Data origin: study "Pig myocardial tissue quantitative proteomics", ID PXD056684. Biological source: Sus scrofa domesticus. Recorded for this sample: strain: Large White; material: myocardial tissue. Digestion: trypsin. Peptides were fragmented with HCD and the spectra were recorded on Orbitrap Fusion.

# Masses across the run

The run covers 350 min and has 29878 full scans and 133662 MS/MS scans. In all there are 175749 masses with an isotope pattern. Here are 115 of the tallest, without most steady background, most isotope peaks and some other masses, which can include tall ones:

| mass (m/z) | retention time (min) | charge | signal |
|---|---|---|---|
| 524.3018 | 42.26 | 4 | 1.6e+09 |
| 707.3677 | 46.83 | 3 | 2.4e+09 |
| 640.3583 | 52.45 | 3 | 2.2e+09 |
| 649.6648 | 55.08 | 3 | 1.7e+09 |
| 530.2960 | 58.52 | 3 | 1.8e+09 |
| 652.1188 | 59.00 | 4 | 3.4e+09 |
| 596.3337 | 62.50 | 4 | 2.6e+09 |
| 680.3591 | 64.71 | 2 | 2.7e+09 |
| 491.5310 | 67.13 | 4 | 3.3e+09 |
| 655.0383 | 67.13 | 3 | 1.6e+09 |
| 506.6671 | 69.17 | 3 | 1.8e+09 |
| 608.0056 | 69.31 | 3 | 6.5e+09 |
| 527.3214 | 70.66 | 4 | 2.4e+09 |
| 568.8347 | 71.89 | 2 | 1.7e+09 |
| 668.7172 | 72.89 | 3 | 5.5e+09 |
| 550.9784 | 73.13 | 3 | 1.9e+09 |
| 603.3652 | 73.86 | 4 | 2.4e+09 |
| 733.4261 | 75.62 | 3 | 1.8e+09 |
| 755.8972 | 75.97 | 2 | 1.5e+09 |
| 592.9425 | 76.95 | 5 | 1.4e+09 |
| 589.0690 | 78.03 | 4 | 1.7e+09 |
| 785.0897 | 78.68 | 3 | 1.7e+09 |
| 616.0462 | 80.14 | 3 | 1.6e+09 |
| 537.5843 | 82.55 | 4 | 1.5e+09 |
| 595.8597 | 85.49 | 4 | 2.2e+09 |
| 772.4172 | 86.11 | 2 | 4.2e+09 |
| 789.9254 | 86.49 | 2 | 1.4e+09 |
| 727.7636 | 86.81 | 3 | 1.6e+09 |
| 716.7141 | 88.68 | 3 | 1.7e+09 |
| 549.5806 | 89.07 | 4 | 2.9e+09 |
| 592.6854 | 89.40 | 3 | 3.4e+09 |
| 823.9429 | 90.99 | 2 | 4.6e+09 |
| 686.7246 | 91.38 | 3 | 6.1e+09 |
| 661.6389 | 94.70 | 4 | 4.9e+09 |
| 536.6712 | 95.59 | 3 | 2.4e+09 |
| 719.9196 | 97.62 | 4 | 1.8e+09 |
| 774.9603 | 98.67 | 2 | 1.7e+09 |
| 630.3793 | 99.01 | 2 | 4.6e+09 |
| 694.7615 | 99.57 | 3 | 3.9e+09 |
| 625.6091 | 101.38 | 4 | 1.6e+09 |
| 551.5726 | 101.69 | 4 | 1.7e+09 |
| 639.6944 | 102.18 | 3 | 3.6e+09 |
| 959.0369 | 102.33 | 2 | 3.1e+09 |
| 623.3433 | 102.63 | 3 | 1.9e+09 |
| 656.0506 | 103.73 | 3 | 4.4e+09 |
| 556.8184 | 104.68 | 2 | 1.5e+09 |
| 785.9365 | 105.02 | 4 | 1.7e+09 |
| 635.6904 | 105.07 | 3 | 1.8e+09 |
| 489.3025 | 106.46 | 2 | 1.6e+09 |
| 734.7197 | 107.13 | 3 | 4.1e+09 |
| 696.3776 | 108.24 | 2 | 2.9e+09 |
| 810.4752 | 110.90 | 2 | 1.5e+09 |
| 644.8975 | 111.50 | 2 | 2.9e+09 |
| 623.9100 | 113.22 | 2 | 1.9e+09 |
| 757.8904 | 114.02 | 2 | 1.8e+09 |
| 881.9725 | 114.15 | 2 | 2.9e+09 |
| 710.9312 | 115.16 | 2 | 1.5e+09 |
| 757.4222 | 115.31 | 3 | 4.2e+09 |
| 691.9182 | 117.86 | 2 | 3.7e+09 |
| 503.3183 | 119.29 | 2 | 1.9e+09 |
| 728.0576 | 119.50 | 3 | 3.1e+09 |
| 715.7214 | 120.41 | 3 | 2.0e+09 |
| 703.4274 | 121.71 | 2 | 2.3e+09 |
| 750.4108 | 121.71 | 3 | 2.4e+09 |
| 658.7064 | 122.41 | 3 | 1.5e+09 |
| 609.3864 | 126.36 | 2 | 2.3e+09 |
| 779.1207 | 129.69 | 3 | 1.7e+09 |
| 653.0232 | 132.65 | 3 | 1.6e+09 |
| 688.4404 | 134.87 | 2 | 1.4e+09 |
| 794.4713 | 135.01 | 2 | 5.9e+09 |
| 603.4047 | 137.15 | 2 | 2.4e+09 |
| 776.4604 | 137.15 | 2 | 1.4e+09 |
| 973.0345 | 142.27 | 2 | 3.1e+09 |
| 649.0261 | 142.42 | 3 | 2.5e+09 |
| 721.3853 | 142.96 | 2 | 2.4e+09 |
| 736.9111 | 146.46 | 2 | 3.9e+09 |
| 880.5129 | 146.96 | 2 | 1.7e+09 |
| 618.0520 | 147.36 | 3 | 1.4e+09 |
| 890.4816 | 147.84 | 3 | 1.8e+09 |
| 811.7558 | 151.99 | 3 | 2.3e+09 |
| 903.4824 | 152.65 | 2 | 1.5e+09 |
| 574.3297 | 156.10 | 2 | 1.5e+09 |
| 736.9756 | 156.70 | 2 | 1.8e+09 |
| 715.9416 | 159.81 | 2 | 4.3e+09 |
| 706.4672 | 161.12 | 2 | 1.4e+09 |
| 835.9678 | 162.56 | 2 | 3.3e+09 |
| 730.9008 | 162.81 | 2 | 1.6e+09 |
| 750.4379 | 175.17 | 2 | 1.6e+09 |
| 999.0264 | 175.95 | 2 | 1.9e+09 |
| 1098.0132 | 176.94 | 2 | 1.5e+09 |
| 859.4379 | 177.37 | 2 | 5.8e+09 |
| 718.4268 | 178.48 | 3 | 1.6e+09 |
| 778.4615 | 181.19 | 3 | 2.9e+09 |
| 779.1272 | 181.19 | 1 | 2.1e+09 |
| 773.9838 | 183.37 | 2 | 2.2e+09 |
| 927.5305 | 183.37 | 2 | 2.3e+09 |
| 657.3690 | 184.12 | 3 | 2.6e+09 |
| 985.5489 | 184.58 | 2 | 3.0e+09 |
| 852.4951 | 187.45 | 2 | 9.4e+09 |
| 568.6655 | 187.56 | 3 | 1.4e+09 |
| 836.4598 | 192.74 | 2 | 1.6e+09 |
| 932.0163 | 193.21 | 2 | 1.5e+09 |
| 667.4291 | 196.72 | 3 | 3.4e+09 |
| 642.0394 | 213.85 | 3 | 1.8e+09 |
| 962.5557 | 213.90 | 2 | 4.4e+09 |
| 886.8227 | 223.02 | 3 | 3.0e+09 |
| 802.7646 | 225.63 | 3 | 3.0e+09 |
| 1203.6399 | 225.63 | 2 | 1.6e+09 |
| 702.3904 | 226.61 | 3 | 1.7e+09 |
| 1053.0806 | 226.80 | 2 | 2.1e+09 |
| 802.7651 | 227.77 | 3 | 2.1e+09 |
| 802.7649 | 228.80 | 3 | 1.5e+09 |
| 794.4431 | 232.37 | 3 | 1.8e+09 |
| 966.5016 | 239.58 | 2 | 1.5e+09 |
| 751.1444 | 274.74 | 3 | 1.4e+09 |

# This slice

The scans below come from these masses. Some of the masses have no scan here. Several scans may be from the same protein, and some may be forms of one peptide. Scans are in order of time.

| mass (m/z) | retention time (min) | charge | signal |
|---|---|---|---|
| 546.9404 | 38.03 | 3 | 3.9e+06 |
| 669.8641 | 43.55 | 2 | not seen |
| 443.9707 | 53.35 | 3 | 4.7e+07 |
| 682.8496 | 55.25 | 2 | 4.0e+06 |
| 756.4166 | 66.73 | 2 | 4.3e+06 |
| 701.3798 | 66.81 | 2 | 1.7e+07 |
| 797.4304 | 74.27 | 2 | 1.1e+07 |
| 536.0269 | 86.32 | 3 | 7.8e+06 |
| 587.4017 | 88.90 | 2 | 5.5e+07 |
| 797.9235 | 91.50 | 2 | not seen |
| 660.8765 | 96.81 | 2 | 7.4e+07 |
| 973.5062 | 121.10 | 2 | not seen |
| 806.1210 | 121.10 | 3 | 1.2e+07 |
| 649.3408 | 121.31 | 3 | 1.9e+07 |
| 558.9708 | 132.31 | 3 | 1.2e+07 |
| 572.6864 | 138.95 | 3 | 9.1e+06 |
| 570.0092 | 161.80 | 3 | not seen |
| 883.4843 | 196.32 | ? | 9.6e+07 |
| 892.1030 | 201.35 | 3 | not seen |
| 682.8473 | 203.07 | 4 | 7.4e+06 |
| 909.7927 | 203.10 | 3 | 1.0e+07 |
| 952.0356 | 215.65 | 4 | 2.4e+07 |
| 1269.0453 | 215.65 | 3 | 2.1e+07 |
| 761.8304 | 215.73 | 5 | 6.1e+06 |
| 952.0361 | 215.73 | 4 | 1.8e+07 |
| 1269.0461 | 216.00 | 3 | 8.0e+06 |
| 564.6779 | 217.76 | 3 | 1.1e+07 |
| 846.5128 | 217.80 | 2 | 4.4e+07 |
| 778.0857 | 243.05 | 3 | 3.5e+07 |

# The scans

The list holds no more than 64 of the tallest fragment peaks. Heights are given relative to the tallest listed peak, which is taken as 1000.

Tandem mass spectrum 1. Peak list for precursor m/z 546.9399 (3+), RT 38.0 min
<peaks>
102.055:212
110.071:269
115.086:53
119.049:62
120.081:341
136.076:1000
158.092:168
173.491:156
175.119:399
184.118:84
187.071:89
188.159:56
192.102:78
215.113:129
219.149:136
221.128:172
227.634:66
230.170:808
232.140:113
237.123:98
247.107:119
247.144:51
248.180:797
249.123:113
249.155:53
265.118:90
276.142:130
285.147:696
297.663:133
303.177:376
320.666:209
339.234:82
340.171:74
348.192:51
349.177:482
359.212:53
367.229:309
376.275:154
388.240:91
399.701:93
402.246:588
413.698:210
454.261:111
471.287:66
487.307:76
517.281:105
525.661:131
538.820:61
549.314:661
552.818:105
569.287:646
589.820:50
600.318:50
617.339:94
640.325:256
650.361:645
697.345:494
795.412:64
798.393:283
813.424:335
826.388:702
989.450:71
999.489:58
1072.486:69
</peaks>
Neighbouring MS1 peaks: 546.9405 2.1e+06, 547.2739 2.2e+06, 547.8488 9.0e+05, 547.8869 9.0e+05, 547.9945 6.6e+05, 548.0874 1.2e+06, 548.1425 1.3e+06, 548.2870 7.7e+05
Possible sequences:
  [TMT6plex]-HSDAGEYTFVAGR - 99%
Identified fragments: 136.076 [immonium Y], 230.170 [tag ion], 826.388 [b(6)], 285.147 [b(3)^2], 549.314 [y(5)], 569.287 [b(3)], 650.361 [y(6)], 402.246 [y(4)], 697.345 [b(5)], 349.177 [b(5)^2], 175.119 [y(1)], 303.177 [y(3)], 120.081 [immonium F], 813.424 [y(7)], 367.229 [b(1)], 798.393 [a(6)], 110.071 [immonium H], 640.325 [b(4)], 102.055 [immonium E], 413.698 [b(6)^2], 320.666 [b(4)^2], 221.128 [internal-TF-CO], 158.092 [y(1)-NH3], 219.149 [internal-FV-CO], 276.142 [b(3)-H2O^2], 215.113 [y(2)-NH3], 247.107 [internal-YT-H2O], 249.123 [internal-TF], 232.140 [y(2)], 454.261 [b(2)], 237.123 [internal-YT-CO], 265.118 [internal-YT], 187.071 [internal-DA], 184.118 [b(1)^2], 339.234 [a(1)], 340.171 [b(5)-H2O^2], 989.450 [b(7)], 1072.486 [b(8)-H2O], 227.634 [b(2)^2], 795.412 [y(7)-H2O], 999.489 [y(9)], 247.144 [internal-FV], 348.192 [internal-TFV]

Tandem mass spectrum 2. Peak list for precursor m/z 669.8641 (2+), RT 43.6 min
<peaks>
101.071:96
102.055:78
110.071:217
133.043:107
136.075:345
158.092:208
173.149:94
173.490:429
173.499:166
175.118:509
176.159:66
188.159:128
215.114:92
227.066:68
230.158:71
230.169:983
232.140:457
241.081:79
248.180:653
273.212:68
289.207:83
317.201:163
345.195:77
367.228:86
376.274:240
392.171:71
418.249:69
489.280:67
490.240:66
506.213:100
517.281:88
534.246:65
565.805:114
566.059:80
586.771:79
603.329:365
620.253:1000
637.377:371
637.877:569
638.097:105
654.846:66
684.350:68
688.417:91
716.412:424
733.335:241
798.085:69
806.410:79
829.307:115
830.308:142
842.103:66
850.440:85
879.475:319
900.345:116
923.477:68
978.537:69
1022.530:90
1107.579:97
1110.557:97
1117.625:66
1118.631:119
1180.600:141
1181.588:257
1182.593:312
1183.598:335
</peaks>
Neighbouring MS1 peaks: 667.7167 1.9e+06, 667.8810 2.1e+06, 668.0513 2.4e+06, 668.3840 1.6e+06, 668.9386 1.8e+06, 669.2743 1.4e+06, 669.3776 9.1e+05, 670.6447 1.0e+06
Possible sequences:
  [TMT6plex]-STANLYVEGR - 99%
Identified fragments: 230.169 [tag ion], 175.118 [y(1)], 232.140 [y(2)], 716.412 [b(5)], 603.329 [b(4)], 136.075 [immonium Y], 879.475 [b(6)], 158.092 [y(1)-NH3], 317.201 [b(1)], 1107.579 [b(8)], 215.114 [y(2)-NH3], 688.417 [a(5)], 1022.530 [y(9)], 850.440 [y(7)], 289.207 [a(1)], 102.055 [immonium E], 418.249 [b(2)], 978.537 [b(7)]

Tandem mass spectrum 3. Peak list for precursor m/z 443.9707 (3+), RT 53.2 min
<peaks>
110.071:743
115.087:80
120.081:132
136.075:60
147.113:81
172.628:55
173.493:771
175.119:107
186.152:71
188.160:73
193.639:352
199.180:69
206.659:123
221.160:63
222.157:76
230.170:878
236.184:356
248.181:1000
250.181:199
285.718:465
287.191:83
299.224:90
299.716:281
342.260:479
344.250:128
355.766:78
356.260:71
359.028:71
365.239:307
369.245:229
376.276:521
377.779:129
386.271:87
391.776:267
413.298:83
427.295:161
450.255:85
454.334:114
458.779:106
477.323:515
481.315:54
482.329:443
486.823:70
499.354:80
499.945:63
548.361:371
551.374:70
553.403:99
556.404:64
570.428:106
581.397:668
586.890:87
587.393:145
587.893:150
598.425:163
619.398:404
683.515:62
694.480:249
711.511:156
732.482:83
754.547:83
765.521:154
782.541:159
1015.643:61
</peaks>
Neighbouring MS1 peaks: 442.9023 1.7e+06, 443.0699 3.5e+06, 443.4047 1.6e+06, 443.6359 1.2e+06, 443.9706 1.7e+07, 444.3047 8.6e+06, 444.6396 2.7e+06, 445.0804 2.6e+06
Possible sequences:
  [TMT6plex]-RLVIAATK[TMT6plex] - 99%
Identified fragments: 230.170 [tag ion], 581.397 [b(3)-NH3], 376.276 [y(1)], 477.323 [y(2)], 482.329 [b(2)-NH3], 619.398 [y(4)], 548.361 [y(3)], 193.639 [b(1)^2], 299.716 [b(3)^2], 391.776 [b(5)^2], 694.480 [b(4)-NH3], 250.181 [b(2)^2], 598.425 [b(3)], 427.295 [b(6)^2], 782.541 [b(5)], 711.511 [b(4)], 765.521 [b(5)-NH3], 570.428 [a(3)], 386.271 [b(1)], 754.547 [a(5)], 732.482 [y(5)], 499.354 [b(2)], 356.260 [b(4)^2], 683.515 [a(4)]

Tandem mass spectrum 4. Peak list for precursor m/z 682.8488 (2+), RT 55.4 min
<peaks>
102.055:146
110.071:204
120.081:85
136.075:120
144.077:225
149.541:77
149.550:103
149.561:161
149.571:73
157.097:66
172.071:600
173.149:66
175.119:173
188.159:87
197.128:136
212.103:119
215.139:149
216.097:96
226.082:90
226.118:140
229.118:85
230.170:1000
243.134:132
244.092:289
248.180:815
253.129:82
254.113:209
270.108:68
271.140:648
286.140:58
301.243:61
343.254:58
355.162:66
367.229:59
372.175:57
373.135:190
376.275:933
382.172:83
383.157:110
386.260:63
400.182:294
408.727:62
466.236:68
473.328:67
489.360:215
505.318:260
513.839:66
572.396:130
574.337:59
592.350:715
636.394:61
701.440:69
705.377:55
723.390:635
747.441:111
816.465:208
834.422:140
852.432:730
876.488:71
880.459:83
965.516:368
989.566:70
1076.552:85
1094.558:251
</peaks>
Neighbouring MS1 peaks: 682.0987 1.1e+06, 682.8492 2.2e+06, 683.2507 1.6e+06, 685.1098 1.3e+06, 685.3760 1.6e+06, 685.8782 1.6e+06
Possible sequences:
  NGVEIEMSEK[TMT6plex] - 99%
Identified fragments: 230.170 [tag ion], 376.275 [y(1)], 852.432 [y(5)], 592.350 [y(3)], 271.140 [b(3)], 723.390 [y(4)], 172.071 [b(2)], 965.516 [y(6)], 400.182 [b(4)], 505.318 [y(2)], 1094.558 [y(7)], 144.077 [a(2)], 254.113 [b(3)-NH3], 215.139 [internal-EI-CO], 102.055 [immonium E], 834.422 [y(5)-H2O], 243.134 [internal-EI], 383.157 [b(4)-NH3], 1076.552 [y(7)-H2O], 229.118 [internal-VE], 382.172 [b(4)-H2O], 253.129 [b(3)-H2O], 157.097 [internal-GV], 574.337 [y(3)-H2O], 286.140 [internal-GVE], 372.175 [internal-EIE], 705.377 [y(4)-H2O]

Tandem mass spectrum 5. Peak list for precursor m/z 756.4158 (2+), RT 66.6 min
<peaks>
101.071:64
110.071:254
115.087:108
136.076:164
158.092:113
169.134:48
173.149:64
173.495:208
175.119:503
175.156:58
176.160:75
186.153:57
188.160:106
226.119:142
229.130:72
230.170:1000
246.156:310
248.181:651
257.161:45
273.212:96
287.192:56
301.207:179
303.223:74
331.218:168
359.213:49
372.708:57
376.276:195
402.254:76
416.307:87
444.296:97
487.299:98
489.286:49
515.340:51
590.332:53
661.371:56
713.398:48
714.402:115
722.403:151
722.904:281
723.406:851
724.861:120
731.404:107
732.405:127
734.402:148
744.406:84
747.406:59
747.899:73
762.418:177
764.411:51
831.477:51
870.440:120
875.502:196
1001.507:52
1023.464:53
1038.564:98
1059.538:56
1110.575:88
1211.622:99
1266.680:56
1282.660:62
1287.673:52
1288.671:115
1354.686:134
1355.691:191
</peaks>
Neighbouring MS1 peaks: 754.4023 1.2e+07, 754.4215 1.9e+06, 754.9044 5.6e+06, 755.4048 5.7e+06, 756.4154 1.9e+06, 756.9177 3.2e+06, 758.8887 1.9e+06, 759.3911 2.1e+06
Possible sequences:
  [TMT6plex]-ATSTATLYVEAR - 99%
Identified fragments: 230.170 [tag ion], 175.119 [y(1)], 246.156 [y(2)], 875.502 [b(7)], 301.207 [b(1)], 762.418 [b(6)], 136.076 [immonium Y], 732.405 [y(6)-H2O], 158.092 [y(1)-NH3], 1211.622 [y(11)], 1038.564 [b(8)], 273.212 [a(1)], 1110.575 [y(10)], 744.406 [b(6)-H2O], 402.254 [b(2)], 747.899 [p-NH3^2], 229.130 [y(2)-NH3], 747.406 [p-H2O^2], 661.371 [b(5)], 1266.680 [b(10)], 590.332 [b(4)], 489.286 [b(3)]

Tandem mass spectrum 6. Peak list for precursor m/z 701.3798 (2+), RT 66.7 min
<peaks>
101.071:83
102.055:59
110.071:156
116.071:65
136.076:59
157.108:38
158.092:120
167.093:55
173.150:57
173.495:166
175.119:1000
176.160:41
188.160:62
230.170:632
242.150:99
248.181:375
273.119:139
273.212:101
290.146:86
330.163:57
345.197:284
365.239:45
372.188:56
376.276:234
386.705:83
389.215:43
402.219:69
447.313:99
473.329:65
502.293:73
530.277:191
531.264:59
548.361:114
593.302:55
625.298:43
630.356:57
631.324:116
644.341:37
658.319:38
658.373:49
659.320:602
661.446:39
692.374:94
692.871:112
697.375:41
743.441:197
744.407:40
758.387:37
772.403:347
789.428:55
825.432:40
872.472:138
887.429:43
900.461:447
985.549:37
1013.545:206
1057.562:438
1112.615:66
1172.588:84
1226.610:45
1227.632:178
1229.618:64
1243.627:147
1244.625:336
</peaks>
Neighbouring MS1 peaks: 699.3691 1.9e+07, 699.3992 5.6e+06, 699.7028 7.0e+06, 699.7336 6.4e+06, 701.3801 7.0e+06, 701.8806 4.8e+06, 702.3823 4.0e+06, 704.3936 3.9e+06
Possible sequences:
  [TMT6plex]-DGQELQLVDR - 99%
Identified fragments: 175.119 [y(1)], 230.170 [tag ion], 659.320 [b(4)], 900.461 [b(6)], 1057.562 [y(9)], 772.403 [b(5)], 345.197 [b(1)], 1013.545 [b(7)], 743.441 [y(6)], 530.277 [b(3)], 1227.632 [b(9)], 273.119 [y(2)-NH3], 872.472 [a(6)], 158.092 [y(1)-NH3], 631.324 [a(4)], 692.871 [p-NH3^2], 242.150 [internal-LQ], 692.374 [p-H2O^2], 290.146 [y(2)], 101.071 [immonium Q], 502.293 [y(4)], 402.219 [b(2)], 1112.615 [b(8)], 102.055 [immonium E], 630.356 [y(5)], 372.188 [y(3)-NH3], 389.215 [y(3)], 744.407 [a(5)], 157.108 [y(1)-H2O], 985.549 [a(7)]

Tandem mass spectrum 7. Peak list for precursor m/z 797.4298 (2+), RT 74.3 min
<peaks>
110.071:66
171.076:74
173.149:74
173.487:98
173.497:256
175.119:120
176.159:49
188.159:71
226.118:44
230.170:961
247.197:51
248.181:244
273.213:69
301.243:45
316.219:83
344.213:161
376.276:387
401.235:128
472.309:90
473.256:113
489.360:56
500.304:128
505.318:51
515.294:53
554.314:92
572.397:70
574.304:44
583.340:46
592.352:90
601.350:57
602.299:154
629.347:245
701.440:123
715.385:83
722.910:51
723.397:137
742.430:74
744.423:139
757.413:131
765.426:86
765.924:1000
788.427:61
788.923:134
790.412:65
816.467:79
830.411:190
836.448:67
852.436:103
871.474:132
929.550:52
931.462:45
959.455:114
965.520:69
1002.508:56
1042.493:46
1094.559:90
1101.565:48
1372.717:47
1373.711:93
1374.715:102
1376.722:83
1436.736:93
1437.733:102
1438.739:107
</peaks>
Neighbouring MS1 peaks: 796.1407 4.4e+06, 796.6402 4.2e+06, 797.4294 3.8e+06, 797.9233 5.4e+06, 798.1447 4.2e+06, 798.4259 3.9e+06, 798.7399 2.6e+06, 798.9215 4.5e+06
Compared with scan 4, this peptide measures about 229.16 Da heavier. Shared peaks include scan 4's y(1), y(2), y(3), y(4), y(5), y(6) and y(7). Moved by the same mass: that scan's b(2) to 401.235, b(3) to 500.304, b(4) to 629.347.
Possible sequences:
  [TMT6plex]-NGVEIEMSEK[TMT6plex] - 99%
Identified fragments: 230.170 [tag ion], 376.276 [y(1)], 629.347 [b(4)], 344.213 [b(1)], 723.397 [y(4)], 788.923 [p-NH3^2], 871.474 [b(6)], 401.235 [b(2)], 500.304 [b(3)], 852.436 [y(5)], 592.352 [y(3)], 472.309 [a(3)], 1094.559 [y(7)], 316.219 [a(1)], 742.430 [b(5)], 965.520 [y(6)], 788.427 [p-H2O^2], 601.350 [a(4)], 1002.508 [b(7)], 505.318 [y(2)]
Likely also present: [TMT6plex]-NEEIDEM[Oxidation]IK[TMT6plex]/2 at m/z 797.92, with 473.256 [b(2)], 489.360 [y(2)], 602.299 [b(3)], 715.385 [b(4)], 830.411 [b(5)], 959.455 [b(6)]

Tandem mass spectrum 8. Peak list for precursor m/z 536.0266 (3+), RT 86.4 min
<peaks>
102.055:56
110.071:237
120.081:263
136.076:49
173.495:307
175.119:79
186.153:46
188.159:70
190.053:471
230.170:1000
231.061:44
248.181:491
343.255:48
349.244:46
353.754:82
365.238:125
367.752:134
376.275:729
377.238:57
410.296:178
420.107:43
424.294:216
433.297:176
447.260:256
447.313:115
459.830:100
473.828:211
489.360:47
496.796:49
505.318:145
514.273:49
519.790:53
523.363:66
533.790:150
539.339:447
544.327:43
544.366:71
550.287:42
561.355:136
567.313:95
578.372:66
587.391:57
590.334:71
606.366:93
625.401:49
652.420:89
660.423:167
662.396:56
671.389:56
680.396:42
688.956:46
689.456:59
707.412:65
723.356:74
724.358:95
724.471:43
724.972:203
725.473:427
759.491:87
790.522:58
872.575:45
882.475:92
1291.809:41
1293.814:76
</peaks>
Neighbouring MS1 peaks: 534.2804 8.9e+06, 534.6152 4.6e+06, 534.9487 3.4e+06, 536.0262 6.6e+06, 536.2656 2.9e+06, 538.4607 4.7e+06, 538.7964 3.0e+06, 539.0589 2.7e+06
Possible sequences:
  [TMT6plex]-FK[TMT6plex]IVVQGK[TMT6plex] - 99%
Identified fragments: 230.170 [tag ion], 376.275 [y(1)], 120.081 [immonium F], 424.294 [b(3)^2], 473.828 [b(4)^2], 433.297 [y(2)], 660.423 [y(4)], 561.355 [y(3)], 367.752 [b(2)^2], 759.491 [y(5)], 523.363 [b(5)^2], 587.391 [b(6)^2], 377.238 [b(1)], 349.244 [a(1)], 872.575 [y(6)], 544.327 [y(3)-NH3]

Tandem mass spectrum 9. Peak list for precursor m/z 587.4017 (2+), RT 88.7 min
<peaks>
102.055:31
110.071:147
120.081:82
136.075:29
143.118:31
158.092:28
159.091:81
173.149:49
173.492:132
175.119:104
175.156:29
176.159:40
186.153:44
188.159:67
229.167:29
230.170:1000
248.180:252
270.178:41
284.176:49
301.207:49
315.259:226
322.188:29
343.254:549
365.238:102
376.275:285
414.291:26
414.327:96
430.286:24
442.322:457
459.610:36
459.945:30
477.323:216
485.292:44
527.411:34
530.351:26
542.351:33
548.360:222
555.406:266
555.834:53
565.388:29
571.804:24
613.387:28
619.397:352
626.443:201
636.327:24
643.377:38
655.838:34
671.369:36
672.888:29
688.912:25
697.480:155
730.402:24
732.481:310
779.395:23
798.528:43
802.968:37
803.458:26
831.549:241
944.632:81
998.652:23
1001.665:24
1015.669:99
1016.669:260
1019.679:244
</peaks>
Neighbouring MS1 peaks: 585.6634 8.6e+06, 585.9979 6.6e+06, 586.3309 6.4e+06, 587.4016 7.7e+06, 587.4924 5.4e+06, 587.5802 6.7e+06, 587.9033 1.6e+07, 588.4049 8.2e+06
Relative to scan 3, the neutral mass is about 156.10 Da lighter. Shared peaks include that scan's y(1), y(2), y(3), y(4) and y(5). Shifted by that mass: that scan's b(2) to 343.254 (b(1) here), b(3) to 442.322 (b(2) here), b(4) to 555.406 (b(3) here), b(5) to 626.443 (b(4) here).
Possible sequences:
  [TMT6plex]-LVIAATK[TMT6plex] - 99%
Identified fragments: 230.170 [tag ion], 343.254 [b(1)], 442.322 [b(2)], 619.397 [y(4)], 732.481 [y(5)], 376.275 [y(1)], 555.406 [b(3)], 831.549 [y(6)], 315.259 [a(1)], 548.360 [y(3)], 477.323 [y(2)], 626.443 [b(4)], 697.480 [b(5)], 414.327 [a(2)], 798.528 [b(6)], 527.411 [a(3)], 530.351 [y(3)-H2O]

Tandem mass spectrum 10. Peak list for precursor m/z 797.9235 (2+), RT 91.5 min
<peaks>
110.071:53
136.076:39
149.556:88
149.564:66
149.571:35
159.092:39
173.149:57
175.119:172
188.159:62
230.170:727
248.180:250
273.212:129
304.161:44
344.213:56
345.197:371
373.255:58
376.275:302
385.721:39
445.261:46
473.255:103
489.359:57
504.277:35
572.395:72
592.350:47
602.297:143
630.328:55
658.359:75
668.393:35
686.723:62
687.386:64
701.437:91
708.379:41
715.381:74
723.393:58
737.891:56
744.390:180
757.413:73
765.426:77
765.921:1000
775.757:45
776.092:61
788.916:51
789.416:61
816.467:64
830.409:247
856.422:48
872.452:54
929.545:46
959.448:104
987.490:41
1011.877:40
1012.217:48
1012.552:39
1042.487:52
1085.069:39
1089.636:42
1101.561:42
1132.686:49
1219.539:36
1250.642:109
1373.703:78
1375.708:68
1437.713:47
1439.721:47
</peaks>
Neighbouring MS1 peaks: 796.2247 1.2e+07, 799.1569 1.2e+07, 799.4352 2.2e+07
Possible sequences:
  [TMT6plex]-NEEIDEM[Oxidation]IK[TMT6plex] - 90%
Identified fragments: 765.921 [p-CH4SO^2], 230.170 [tag ion], 376.275 [y(1)], 830.409 [b(5)], 602.297 [b(3)], 959.448 [b(6)], 473.255 [b(2)], 701.437 [y(4)-CH4SO], 715.381 [b(4)], 572.395 [y(3)-CH4SO], 816.467 [y(5)-CH4SO], 687.386 [a(4)], 789.416 [p-NH3^2], 489.359 [y(2)], 344.213 [b(1)], 1042.487 [b(7)-CH4SO], 788.916 [p-H2O^2], 929.545 [y(6)-CH4SO], 445.261 [a(2)]

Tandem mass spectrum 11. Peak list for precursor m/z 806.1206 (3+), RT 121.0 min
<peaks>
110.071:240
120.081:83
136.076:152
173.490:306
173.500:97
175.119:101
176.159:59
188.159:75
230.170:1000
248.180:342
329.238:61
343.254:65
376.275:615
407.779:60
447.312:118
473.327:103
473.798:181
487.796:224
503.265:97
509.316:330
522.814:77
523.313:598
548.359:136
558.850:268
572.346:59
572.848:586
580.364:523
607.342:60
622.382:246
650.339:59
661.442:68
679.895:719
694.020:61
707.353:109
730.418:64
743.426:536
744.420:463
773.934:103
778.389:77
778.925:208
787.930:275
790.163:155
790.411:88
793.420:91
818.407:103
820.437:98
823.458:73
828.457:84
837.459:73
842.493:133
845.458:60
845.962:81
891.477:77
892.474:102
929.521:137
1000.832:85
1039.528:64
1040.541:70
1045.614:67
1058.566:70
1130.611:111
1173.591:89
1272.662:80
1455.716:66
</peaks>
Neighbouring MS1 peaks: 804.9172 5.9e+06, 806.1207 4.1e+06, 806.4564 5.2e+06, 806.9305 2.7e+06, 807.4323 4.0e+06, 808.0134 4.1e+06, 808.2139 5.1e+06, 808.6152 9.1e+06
Possible sequences:
  [TMT6plex]-IK[TMT6plex]NC[Carbamidomethyl]AVVDESVYGFK[TMT6plex] - 99%
Identified fragments: 230.170 [tag ion], 679.895 [b(8)^2], 376.275 [y(1)], 523.313 [b(5)^2], 572.848 [b(6)^2], 743.426 [y(4)], 580.364 [y(3)], 744.420 [b(9)^2], 787.930 [b(10)^2], 622.382 [b(7)^2], 487.796 [b(4)^2], 778.925 [b(10)-H2O^2], 136.076 [immonium Y], 929.521 [y(6)], 842.493 [y(5)], 1173.591 [y(8)], 828.457 [b(11)-H2O^2], 120.081 [immonium F], 1272.662 [y(9)], 837.459 [b(11)^2], 1058.566 [y(7)], 1045.614 [b(5)], 343.254 [b(1)], 407.779 [b(3)^2]
Likely also present: [TMT6plex]-SEGGFIWAC[Carbamidomethyl]K[TMT6plex]/2 at m/z 806.93, with 503.265 [b(3)], 607.342 [y(3)], 707.353 [b(5)], 793.420 [y(4)], 820.437 [b(6)]

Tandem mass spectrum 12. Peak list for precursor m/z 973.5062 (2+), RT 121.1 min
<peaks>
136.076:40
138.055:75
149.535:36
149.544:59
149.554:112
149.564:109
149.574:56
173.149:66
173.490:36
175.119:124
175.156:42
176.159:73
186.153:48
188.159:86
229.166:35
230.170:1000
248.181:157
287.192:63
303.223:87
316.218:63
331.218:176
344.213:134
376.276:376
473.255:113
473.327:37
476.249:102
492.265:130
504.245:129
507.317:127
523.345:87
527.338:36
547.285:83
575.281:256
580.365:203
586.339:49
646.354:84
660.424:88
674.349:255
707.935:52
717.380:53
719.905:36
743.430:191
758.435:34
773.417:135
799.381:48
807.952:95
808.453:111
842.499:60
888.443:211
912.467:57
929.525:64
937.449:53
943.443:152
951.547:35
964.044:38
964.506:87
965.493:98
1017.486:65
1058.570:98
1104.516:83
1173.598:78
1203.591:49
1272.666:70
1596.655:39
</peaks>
Against scan 11, this peptide measures about 470.34 Da lighter. The peaks in common include scan 11's y(1), y(3), y(4), y(5), y(6), y(7), y(8) and y(9). Moved by the same mass: that scan's b(5) to 575.281 (b(3) here).
Possible sequences:
  [TMT6plex]-NC[Carbamidomethyl]AVVDESVYGFK[TMT6plex] - 99%
Identified fragments: 230.170 [tag ion], 376.276 [y(1)], 575.281 [b(3)], 674.349 [b(4)], 888.443 [b(6)], 580.365 [y(3)], 743.430 [y(4)], 773.417 [b(5)], 344.213 [b(1)], 504.245 [b(2)], 476.249 [a(2)], 1058.570 [y(7)], 964.506 [p-H2O^2], 523.345 [y(2)], 646.354 [a(4)], 547.285 [a(3)], 1104.516 [b(8)], 1173.598 [y(8)], 1272.666 [y(9)], 1017.486 [b(7)], 929.525 [y(6)], 316.218 [a(1)], 842.499 [y(5)], 1203.591 [b(9)], 136.076 [immonium Y]

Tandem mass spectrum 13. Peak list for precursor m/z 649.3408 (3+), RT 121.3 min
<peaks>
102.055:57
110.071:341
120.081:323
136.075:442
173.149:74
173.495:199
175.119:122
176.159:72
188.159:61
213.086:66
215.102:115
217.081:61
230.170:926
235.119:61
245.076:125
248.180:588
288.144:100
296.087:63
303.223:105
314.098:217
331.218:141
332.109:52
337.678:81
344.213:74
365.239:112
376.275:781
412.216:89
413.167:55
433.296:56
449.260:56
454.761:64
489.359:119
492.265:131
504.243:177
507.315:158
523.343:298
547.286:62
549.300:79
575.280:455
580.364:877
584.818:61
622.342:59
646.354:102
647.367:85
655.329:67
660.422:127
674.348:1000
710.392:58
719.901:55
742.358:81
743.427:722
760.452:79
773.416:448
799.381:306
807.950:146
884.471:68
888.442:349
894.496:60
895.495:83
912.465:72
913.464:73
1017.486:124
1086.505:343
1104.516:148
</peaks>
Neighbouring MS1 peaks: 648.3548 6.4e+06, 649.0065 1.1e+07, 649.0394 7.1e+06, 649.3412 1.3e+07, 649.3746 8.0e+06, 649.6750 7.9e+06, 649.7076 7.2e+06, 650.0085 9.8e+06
Same neutral mass as scan 12, in a different charge state and at about the same time. Recurring here: scan 12's b(5), b(6), b(7), b(8), y(1), y(2), y(3) and y(4).
Possible sequences:
  [TMT6plex]-NC[Carbamidomethyl]AVVDESVYGFK[TMT6plex] - 99%
Identified fragments: 674.348 [b(4)], 230.170 [tag ion], 580.364 [y(3)], 376.275 [y(1)], 743.427 [y(4)], 575.280 [b(3)], 773.416 [b(5)], 136.075 [immonium Y], 888.442 [b(6)], 1086.505 [b(8)-H2O], 120.081 [immonium F], 523.343 [y(2)], 314.098 [internal-DES-H2O], 504.243 [b(2)], 1104.516 [b(8)], 245.076 [internal-DE], 1017.486 [b(7)], 215.102 [internal-VD], 646.354 [a(4)], 344.213 [b(1)], 547.286 [a(3)], 217.081 [internal-ES], 102.055 [immonium E], 332.109 [internal-DES]

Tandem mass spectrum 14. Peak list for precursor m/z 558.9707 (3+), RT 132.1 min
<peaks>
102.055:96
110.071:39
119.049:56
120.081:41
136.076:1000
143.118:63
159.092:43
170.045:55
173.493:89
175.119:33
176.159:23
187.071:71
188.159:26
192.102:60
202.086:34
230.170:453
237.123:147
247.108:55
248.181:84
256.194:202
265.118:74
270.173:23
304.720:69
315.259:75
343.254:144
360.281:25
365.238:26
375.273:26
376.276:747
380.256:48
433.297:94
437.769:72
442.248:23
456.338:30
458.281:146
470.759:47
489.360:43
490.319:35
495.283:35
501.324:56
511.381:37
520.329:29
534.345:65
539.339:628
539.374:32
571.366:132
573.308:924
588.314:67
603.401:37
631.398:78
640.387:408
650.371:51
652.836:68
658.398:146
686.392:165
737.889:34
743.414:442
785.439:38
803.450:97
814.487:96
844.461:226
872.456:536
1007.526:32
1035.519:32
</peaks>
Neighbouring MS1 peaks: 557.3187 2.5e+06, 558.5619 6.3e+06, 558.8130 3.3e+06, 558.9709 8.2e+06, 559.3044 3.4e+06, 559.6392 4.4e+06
Possible sequences:
  [TMT6plex]-LDDIGEYTYK[TMT6plex] - 99%
Identified fragments: 136.076 [immonium Y], 573.308 [b(3)], 376.276 [y(1)], 539.339 [y(2)], 872.456 [b(6)], 230.170 [tag ion], 743.414 [b(5)], 640.387 [y(3)], 844.461 [a(6)], 686.392 [b(4)], 237.123 [internal-YT-CO], 458.281 [b(2)], 658.398 [a(4)], 343.254 [b(1)], 803.450 [y(4)], 102.055 [immonium E], 315.259 [a(1)], 265.118 [internal-YT], 187.071 [internal-GE], 247.108 [internal-YT-H2O], 785.439 [y(4)-H2O], 1007.526 [a(7)], 1035.519 [b(7)], 270.173 [y(2)^2]

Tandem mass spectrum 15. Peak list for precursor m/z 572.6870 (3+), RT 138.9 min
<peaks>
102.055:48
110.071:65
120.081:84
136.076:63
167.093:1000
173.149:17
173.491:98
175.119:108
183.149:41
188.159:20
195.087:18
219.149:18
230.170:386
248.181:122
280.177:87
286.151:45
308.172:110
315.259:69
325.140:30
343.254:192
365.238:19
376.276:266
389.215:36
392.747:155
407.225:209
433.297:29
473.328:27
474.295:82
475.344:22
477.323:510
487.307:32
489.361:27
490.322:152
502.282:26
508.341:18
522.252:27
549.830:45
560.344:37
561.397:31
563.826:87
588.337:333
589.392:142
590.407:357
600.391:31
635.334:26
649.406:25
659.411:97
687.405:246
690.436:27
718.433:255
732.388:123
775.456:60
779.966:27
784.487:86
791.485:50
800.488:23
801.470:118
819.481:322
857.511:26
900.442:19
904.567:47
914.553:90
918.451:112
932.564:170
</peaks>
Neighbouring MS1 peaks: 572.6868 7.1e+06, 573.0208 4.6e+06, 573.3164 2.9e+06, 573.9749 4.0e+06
Possible sequences:
  [TMT6plex]-LFVETLH[Carbamidomethyl]ITK[TMT6plex] - 90%
Identified fragments: 477.323 [y(2)], 230.170 [tag ion], 590.407 [y(3)], 819.481 [b(5)], 376.276 [y(1)], 718.433 [b(4)], 687.405 [y(9)^2], 343.254 [b(1)], 932.564 [b(6)], 392.747 [y(4)^2], 490.322 [b(2)], 589.392 [b(3)], 801.470 [b(5)-H2O], 308.172 [internal-LH[Carbamidomethyl]], 914.553 [b(6)-H2O], 280.177 [internal-LH[Carbamidomethyl]-CO], 563.826 [b(7)^2], 784.487 [y(4)], 120.081 [immonium F], 315.259 [a(1)], 110.071 [immonium H], 791.485 [a(5)], 102.055 [immonium E], 904.567 [a(6)], 561.397 [a(3)], 690.436 [a(4)]

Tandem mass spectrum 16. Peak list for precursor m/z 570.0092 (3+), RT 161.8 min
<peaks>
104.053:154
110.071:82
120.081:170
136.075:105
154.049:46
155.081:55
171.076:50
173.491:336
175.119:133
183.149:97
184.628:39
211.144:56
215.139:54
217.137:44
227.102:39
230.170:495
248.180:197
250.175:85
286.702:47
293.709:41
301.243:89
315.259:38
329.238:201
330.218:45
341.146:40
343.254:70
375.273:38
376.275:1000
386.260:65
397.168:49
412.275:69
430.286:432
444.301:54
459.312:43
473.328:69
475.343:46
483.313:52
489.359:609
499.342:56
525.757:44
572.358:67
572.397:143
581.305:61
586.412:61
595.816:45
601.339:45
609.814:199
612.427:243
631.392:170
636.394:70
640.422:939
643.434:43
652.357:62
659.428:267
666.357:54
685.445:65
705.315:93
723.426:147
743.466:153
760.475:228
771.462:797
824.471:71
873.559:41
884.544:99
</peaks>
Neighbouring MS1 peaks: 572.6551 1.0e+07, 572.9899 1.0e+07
Possible sequences:
  [TMT6plex]-VTPIMITSM[Oxidation]LK[TMT6plex] - 99%
Identified fragments: 376.275 [y(1)], 640.422 [b(4)], 771.462 [b(5)], 489.359 [y(2)], 230.170 [tag ion], 430.286 [b(2)], 659.428 [y(4)-CH4SO], 612.427 [a(4)], 760.475 [y(5)-CH4SO], 329.238 [b(1)], 104.053 [immonium M], 743.466 [a(5)], 723.426 [y(4)], 572.397 [y(3)-CH4SO], 884.544 [b(6)], 183.149 [internal-PI-CO], 301.243 [a(1)], 824.471 [y(5)], 636.394 [y(3)], 412.275 [b(2)-H2O], 211.144 [internal-PI], 499.342 [a(3)], 215.139 [internal-IT], 873.559 [y(6)-CH4SO]

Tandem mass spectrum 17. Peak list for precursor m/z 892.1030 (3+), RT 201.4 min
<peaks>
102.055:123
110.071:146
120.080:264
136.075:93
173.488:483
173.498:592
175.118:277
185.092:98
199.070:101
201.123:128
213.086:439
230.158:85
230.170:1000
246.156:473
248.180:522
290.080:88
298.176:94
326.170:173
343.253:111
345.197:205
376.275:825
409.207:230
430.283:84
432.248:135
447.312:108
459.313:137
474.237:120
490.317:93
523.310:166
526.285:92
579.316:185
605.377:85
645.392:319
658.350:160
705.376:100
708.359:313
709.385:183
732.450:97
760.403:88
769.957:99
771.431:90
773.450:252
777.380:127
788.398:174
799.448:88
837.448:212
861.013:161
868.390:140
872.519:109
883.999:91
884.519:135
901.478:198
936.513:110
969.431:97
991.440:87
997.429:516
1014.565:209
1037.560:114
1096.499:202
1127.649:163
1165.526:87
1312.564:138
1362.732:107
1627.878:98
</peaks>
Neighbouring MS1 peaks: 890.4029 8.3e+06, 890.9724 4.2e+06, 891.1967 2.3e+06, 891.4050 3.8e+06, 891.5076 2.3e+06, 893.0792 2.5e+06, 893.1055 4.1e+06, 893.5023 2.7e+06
Possible sequences:
  [TMT6plex]-AMFEC[Carbamidomethyl]EVSEPDITVQWM[Oxidation]K[TMT6plex] - 99%
Identified fragments: 230.170 [tag ion], 376.275 [y(1)], 997.429 [b(6)], 645.392 [y(3)-CH4SO], 708.359 [b(4)], 120.080 [immonium F], 773.450 [y(4)-CH4SO], 837.448 [y(4)], 1096.499 [b(7)], 579.316 [b(3)], 709.385 [y(3)], 326.170 [internal-PDI], 523.310 [y(2)], 868.390 [b(5)], 1312.564 [b(9)], 459.313 [y(2)-CH4SO], 432.248 [b(2)], 102.055 [immonium E], 1037.560 [y(6)], 936.513 [y(5)], 872.519 [y(5)-CH4SO], 1362.732 [y(9)], 969.431 [a(6)], 526.285 [internal-PDITV], 1165.526 [b(8)-H2O]

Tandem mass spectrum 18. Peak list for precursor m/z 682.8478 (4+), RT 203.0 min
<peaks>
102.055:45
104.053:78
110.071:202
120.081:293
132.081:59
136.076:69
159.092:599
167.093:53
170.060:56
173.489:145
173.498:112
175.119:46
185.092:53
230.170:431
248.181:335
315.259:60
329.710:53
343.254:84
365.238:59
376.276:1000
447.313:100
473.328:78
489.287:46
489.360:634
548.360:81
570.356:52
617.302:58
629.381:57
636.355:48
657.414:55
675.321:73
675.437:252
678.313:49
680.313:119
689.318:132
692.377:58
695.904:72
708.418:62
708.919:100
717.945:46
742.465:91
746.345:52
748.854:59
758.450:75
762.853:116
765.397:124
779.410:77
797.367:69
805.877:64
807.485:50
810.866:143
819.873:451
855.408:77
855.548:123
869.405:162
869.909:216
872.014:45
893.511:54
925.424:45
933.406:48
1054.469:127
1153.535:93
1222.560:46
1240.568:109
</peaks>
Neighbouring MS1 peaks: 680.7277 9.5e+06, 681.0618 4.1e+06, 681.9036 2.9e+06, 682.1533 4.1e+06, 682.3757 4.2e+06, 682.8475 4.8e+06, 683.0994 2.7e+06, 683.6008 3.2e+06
Possible sequences:
  [TMT6plex]-TASFEC[Carbamidomethyl]EVSHFNVPSMWLK[TMT6plex] selected as M+1 - 99%
Identified fragments: 376.276 [y(1)], 489.360 [y(2)], 159.092 [immonium W], 819.873 [b(12)^2], 230.170 [tag ion], 120.081 [immonium F], 675.437 [y(3)], 869.909 [b(13)^2 13C], 110.071 [immonium H], 869.405 [b(13)^2], 810.866 [b(12)-H2O^2], 689.318 [b(10)^2], 1054.469 [b(7)], 765.397 [b(5)], 680.313 [b(10)-H2O^2], 762.853 [b(11)^2], 1240.568 [b(9)], 1153.535 [b(8)], 104.053 [immonium M], 779.410 [y(11)-NH3^2], 893.511 [y(5)], 185.092 [internal-PS], 329.710 [y(3)-NH3^2], 636.355 [b(4)], 489.287 [b(3)], 1222.560 [b(9)-H2O], 925.424 [b(6)], 102.055 [immonium E]

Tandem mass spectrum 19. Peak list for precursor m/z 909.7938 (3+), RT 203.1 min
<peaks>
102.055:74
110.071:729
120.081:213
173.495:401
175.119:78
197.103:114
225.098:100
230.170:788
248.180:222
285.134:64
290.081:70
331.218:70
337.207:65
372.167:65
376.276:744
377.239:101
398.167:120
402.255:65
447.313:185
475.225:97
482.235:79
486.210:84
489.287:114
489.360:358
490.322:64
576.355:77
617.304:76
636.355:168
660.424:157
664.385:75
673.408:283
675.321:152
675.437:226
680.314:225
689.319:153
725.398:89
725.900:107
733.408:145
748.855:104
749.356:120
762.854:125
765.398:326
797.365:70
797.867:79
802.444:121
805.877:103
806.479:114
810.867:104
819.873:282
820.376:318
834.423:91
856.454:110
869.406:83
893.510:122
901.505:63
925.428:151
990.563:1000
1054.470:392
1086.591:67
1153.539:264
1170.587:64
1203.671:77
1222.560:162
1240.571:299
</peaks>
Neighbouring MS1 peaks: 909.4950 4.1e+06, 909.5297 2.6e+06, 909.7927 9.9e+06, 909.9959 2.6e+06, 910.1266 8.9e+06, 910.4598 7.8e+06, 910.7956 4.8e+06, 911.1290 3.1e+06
Possible sequences:
  [TMT6plex]-TASFEC[Carbamidomethyl]EVSHFNVPSMWLK[TMT6plex] - 99%
Identified fragments: 990.563 [y(6)], 230.170 [tag ion], 376.276 [y(1)], 110.071 [immonium H], 1054.470 [b(7)], 489.360 [y(2)], 765.398 [b(5)], 820.376 [b(12)^2 13C], 1240.571 [b(9)], 819.873 [b(12)^2], 1153.539 [b(8)], 675.437 [y(3)], 680.314 [b(10)-H2O^2], 120.081 [immonium F], 636.355 [b(4)], 1222.560 [b(9)-H2O], 689.319 [b(10)^2], 925.428 [b(6)], 762.854 [b(11)^2], 893.510 [y(5)], 489.287 [b(3)], 806.479 [y(4)], 197.103 [internal-SH-CO], 810.867 [b(12)-H2O^2], 225.098 [internal-SH], 486.210 [internal-SHFN], 869.406 [b(13)^2], 1203.671 [y(8)], 102.055 [immonium E], 290.081 [internal-EC[Carbamidomethyl]], 331.218 [b(1)], 372.167 [internal-SHF], 402.255 [b(2)], 285.134 [internal-HF]

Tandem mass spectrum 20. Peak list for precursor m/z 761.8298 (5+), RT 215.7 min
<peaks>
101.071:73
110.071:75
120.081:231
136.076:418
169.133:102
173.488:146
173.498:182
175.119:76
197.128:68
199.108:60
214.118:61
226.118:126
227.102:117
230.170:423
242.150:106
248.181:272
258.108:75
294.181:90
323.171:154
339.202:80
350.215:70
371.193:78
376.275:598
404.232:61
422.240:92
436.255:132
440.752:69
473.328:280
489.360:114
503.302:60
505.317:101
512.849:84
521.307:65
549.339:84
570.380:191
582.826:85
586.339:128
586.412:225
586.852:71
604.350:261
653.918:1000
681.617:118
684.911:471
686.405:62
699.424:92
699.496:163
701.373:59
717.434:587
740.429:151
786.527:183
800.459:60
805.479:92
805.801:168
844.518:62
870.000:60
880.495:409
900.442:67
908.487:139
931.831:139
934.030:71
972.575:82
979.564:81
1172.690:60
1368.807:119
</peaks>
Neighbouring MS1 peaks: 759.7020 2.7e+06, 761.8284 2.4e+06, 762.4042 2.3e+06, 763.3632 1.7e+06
Possible sequences:
  [TMT6plex]-SSVTLYVNAPEPPQILQELQPVTVQSGK[TMT6plex]PAR - 99%
Identified fragments: 717.434 [b(5)], 684.911 [y(11)^2], 230.170 [tag ion], 136.076 [immonium Y], 880.495 [b(6)], 604.350 [b(4)], 805.801 [y(20)^3], 323.171 [internal-PPQ], 740.429 [y(12)-NH3^2], 436.255 [internal-PPQI], 586.339 [b(4)-H2O], 1368.807 [y(11)], 805.479 [y(13)^2], 699.424 [b(5)-H2O], 549.339 [internal-PPQIL], 972.575 [y(7)], 979.564 [b(7)], 339.202 [internal-PQI], 371.193 [internal-LQE], 175.119 [y(1)], 101.071 [immonium Q], 586.852 [y(9)^2], 934.030 [y(15)^2], 844.518 [y(6)], 404.232 [b(2)], 870.000 [y(14)^2], 1172.690 [y(9)], 503.302 [b(3)]

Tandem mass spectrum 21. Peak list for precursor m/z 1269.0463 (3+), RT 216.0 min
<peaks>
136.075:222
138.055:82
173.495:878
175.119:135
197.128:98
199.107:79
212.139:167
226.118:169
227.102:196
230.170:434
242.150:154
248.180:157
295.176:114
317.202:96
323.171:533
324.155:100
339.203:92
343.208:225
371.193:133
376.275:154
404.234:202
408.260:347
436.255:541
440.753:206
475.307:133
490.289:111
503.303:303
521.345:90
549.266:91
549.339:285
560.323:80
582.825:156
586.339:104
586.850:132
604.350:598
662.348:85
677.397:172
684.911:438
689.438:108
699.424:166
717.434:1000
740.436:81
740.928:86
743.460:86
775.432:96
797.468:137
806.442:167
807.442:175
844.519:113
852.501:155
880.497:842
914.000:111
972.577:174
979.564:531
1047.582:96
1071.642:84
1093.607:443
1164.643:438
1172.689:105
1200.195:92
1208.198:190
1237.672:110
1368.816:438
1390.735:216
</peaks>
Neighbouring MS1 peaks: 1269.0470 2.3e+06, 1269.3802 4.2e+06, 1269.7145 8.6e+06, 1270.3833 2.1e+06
Same neutral mass as scan 20, at another charge and at about the same time. Shared peaks include scan 20's b(7), y(1), y(6), y(7), y(9), y(9)^2, y(11) and y(11)^2.
Possible sequences:
  [TMT6plex]-SSVTLYVNAPEPPQILQELQPVTVQSGK[TMT6plex]PAR - 99%
Identified fragments: 717.434 [b(5)], 880.497 [b(6)], 604.350 [b(4)], 436.255 [internal-PPQI], 323.171 [internal-PPQ], 979.564 [b(7)], 1093.607 [b(8)], 1368.816 [y(11)], 684.911 [y(11)^2], 1164.643 [b(9)], 230.170 [tag ion], 503.303 [b(3)], 549.339 [internal-PPQIL], 343.208 [y(3)], 136.075 [immonium Y], 1390.735 [b(11)], 404.234 [b(2)], 227.102 [internal-PE], 1208.198 [y(20)^2], 972.577 [y(7)], 677.397 [internal-PPQILQ], 226.118 [internal-PQ], 699.424 [b(5)-H2O], 852.501 [a(6)], 242.150 [internal-QI], 175.119 [y(1)], 371.193 [internal-LQE], 475.307 [a(3)], 586.850 [y(9)^2], 844.519 [y(6)], 689.438 [a(5)], 1172.689 [y(9)], 586.339 [b(4)-H2O], 324.155 [internal-PEP], 197.128 [internal-PV], 317.202 [b(1)], 339.203 [internal-PQI], 549.266 [internal-PEPPQ], 662.348 [internal-PEPPQI], 1071.642 [y(8)], 199.107 [internal-PE-CO]

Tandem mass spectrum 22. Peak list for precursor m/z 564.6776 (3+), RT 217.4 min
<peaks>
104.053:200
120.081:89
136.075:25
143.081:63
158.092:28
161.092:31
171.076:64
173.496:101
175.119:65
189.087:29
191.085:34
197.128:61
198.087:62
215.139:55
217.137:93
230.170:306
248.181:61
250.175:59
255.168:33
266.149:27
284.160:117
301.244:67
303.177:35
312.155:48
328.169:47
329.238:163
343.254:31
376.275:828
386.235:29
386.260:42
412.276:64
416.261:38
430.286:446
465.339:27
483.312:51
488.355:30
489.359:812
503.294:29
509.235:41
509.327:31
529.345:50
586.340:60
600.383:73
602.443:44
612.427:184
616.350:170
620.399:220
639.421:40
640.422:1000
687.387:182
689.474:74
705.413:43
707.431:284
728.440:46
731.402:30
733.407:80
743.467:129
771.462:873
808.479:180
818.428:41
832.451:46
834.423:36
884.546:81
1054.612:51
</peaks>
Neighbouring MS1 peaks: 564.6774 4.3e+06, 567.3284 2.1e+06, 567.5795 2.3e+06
Relative to scan 16, this peptide measures about 15.99 Da lighter. Shared peaks include that scan's b(1), b(2), b(4), b(5), b(6), y(1) and y(2). Moved by the same mass: that scan's y(3) to 620.399, y(4) to 707.431, y(5) to 808.479.
Possible sequences:
  [TMT6plex]-VTPIMITSMLK[TMT6plex] - 99%
Identified fragments: 640.422 [b(4)], 771.462 [b(5)], 376.275 [y(1)], 489.359 [y(2)], 430.286 [b(2)], 230.170 [tag ion], 707.431 [y(4)], 620.399 [y(3)], 104.053 [immonium M], 612.427 [a(4)], 808.479 [y(5)], 329.238 [b(1)], 743.467 [a(5)], 884.546 [b(6)], 301.244 [a(1)], 171.076 [internal-TS-H2O], 412.276 [b(2)-H2O], 197.128 [internal-IT-H2O], 215.139 [internal-IT], 1054.612 [b(8)-H2O], 161.092 [internal-TS-CO], 509.327 [b(3)-H2O], 189.087 [internal-TS]

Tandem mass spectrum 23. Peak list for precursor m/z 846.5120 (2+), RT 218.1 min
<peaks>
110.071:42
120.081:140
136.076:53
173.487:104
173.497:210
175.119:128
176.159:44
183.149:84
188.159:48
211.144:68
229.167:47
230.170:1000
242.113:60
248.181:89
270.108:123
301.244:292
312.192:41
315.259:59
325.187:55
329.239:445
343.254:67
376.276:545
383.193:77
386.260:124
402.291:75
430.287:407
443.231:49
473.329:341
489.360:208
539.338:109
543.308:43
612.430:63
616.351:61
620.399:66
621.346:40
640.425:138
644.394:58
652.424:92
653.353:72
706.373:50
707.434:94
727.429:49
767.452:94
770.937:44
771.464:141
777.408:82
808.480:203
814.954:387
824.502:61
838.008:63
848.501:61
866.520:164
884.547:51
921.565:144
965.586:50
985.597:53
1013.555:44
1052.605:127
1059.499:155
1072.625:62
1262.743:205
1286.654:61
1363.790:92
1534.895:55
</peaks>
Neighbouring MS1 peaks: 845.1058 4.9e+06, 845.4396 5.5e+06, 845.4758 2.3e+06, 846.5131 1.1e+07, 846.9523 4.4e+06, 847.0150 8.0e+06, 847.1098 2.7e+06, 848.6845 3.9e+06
Same neutral mass as scan 22, at another charge. Recurring here: scan 22's b(4), b(5), b(6), y(1), y(2), y(3), y(4) and y(5).
Possible sequences:
  [TMT6plex]-VTPIMITSMLK[TMT6plex] - 99%
Identified fragments: 230.170 [tag ion], 376.276 [y(1)], 329.239 [b(1)], 430.287 [b(2)], 301.244 [a(1)], 489.360 [y(2)], 1262.743 [y(9)], 808.480 [y(5)], 921.565 [y(6)], 771.464 [b(5)], 640.425 [b(4)], 1052.605 [y(7)], 707.434 [y(4)], 1363.790 [y(10)], 183.149 [internal-PI-CO], 402.291 [a(2)], 211.144 [internal-PI], 620.399 [y(3)], 612.430 [a(4)], 838.008 [p-NH3^2], 1072.625 [b(8)], 985.597 [b(7)], 884.547 [b(6)], 443.231 [internal-TPIM], 312.192 [internal-TPI]

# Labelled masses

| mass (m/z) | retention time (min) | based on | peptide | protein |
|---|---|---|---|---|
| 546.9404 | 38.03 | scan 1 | [TMT6plex]-HSDAGEYTFVAGR | Titin (A0A8D1CN76) |
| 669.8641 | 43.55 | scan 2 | [TMT6plex]-STANLYVEGR | Titin (A0A8D1CN76) |
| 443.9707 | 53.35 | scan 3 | [TMT6plex]-RLVIAATK[TMT6plex] | Titin (A0A8D1CN76) |
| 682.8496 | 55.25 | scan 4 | NGVEIEMSEK[TMT6plex] | Titin (A0A8D1CN76) |
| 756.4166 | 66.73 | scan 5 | [TMT6plex]-ATSTATLYVEAR | Titin (A0A8D1CN76) |
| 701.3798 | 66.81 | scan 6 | [TMT6plex]-DGQELQLVDR | Titin (A0A8D1CN76) |
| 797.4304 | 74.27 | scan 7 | [TMT6plex]-NGVEIEMSEK[TMT6plex] | Titin (A0A8D1CN76) |
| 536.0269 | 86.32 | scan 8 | [TMT6plex]-FK[TMT6plex]IVVQGK[TMT6plex] | Titin (A0A8D1CN76) |
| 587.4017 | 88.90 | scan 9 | [TMT6plex]-LVIAATK[TMT6plex] | Titin (A0A8D1CN76) |
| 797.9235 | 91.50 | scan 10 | [TMT6plex]-NEEIDEM[Oxidation]IK[TMT6plex] | MYL2 |
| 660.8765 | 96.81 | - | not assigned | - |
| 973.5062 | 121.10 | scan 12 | [TMT6plex]-NC[Carbamidomethyl]AVVDESVYGFK[TMT6plex] | Titin (A0A8D1CN76) |
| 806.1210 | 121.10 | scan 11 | [TMT6plex]-IK[TMT6plex]NC[Carbamidomethyl]AVVDESVYGFK[TMT6plex] | Titin (A0A8D1CN76) |
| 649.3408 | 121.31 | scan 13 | [TMT6plex]-NC[Carbamidomethyl]AVVDESVYGFK[TMT6plex] | Titin (A0A8D1CN76) |
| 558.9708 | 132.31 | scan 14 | [TMT6plex]-LDDIGEYTYK[TMT6plex] | Titin (A0A8D1CN76) |
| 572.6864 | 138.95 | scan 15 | [TMT6plex]-LFVETLH[Carbamidomethyl]ITK[TMT6plex] | Titin (A0A8D1CN76) |
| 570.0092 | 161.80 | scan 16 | [TMT6plex]-VTPIMITSM[Oxidation]LK[TMT6plex] | Titin (A0A8D1CN76) |
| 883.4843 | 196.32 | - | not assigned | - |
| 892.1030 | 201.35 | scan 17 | [TMT6plex]-AMFEC[Carbamidomethyl]EVSEPDITVQWM[Oxidation]K[TMT6plex] | Titin (A0A8D1CN76) |
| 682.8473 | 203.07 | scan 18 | [TMT6plex]-TASFEC[Carbamidomethyl]EVSHFNVPSMWLK[TMT6plex] selected as M+1 | Titin (A0A8D1CN76) |
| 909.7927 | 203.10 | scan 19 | [TMT6plex]-TASFEC[Carbamidomethyl]EVSHFNVPSMWLK[TMT6plex] | Titin (A0A8D1CN76) |
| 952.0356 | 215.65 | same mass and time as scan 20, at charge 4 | [TMT6plex]-SSVTLYVNAPEPPQILQELQPVTVQSGK[TMT6plex]PAR | Titin (A0A8D1CN76) |
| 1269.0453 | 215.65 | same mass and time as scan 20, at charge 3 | [TMT6plex]-SSVTLYVNAPEPPQILQELQPVTVQSGK[TMT6plex]PAR | Titin (A0A8D1CN76) |
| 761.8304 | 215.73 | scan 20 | [TMT6plex]-SSVTLYVNAPEPPQILQELQPVTVQSGK[TMT6plex]PAR | Titin (A0A8D1CN76) |
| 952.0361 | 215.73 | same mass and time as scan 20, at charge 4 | [TMT6plex]-SSVTLYVNAPEPPQILQELQPVTVQSGK[TMT6plex]PAR | Titin (A0A8D1CN76) |
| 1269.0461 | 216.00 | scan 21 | [TMT6plex]-SSVTLYVNAPEPPQILQELQPVTVQSGK[TMT6plex]PAR | Titin (A0A8D1CN76) |
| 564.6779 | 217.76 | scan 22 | [TMT6plex]-VTPIMITSMLK[TMT6plex] | Titin (A0A8D1CN76) |
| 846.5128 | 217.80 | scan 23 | [TMT6plex]-VTPIMITSMLK[TMT6plex] | Titin (A0A8D1CN76) |
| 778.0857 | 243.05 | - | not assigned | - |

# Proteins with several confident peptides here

- Scans 1, 2, 3, 4, 5, 6, 7, 8, 9, 11, 12, 13, 14, 15, 16, 17, 18, 19, 20, 21, 22 and 23: 16 peptides of Titin (A0A8D1CN76). These scans cover residues 2614-2631, 2705-2719, 2816-2825, 2837-2873, 2905-2915, 2984-2995, 3014-3041, 3075-3084, 3151-3163 and 3166-3196 of its 27023 residues.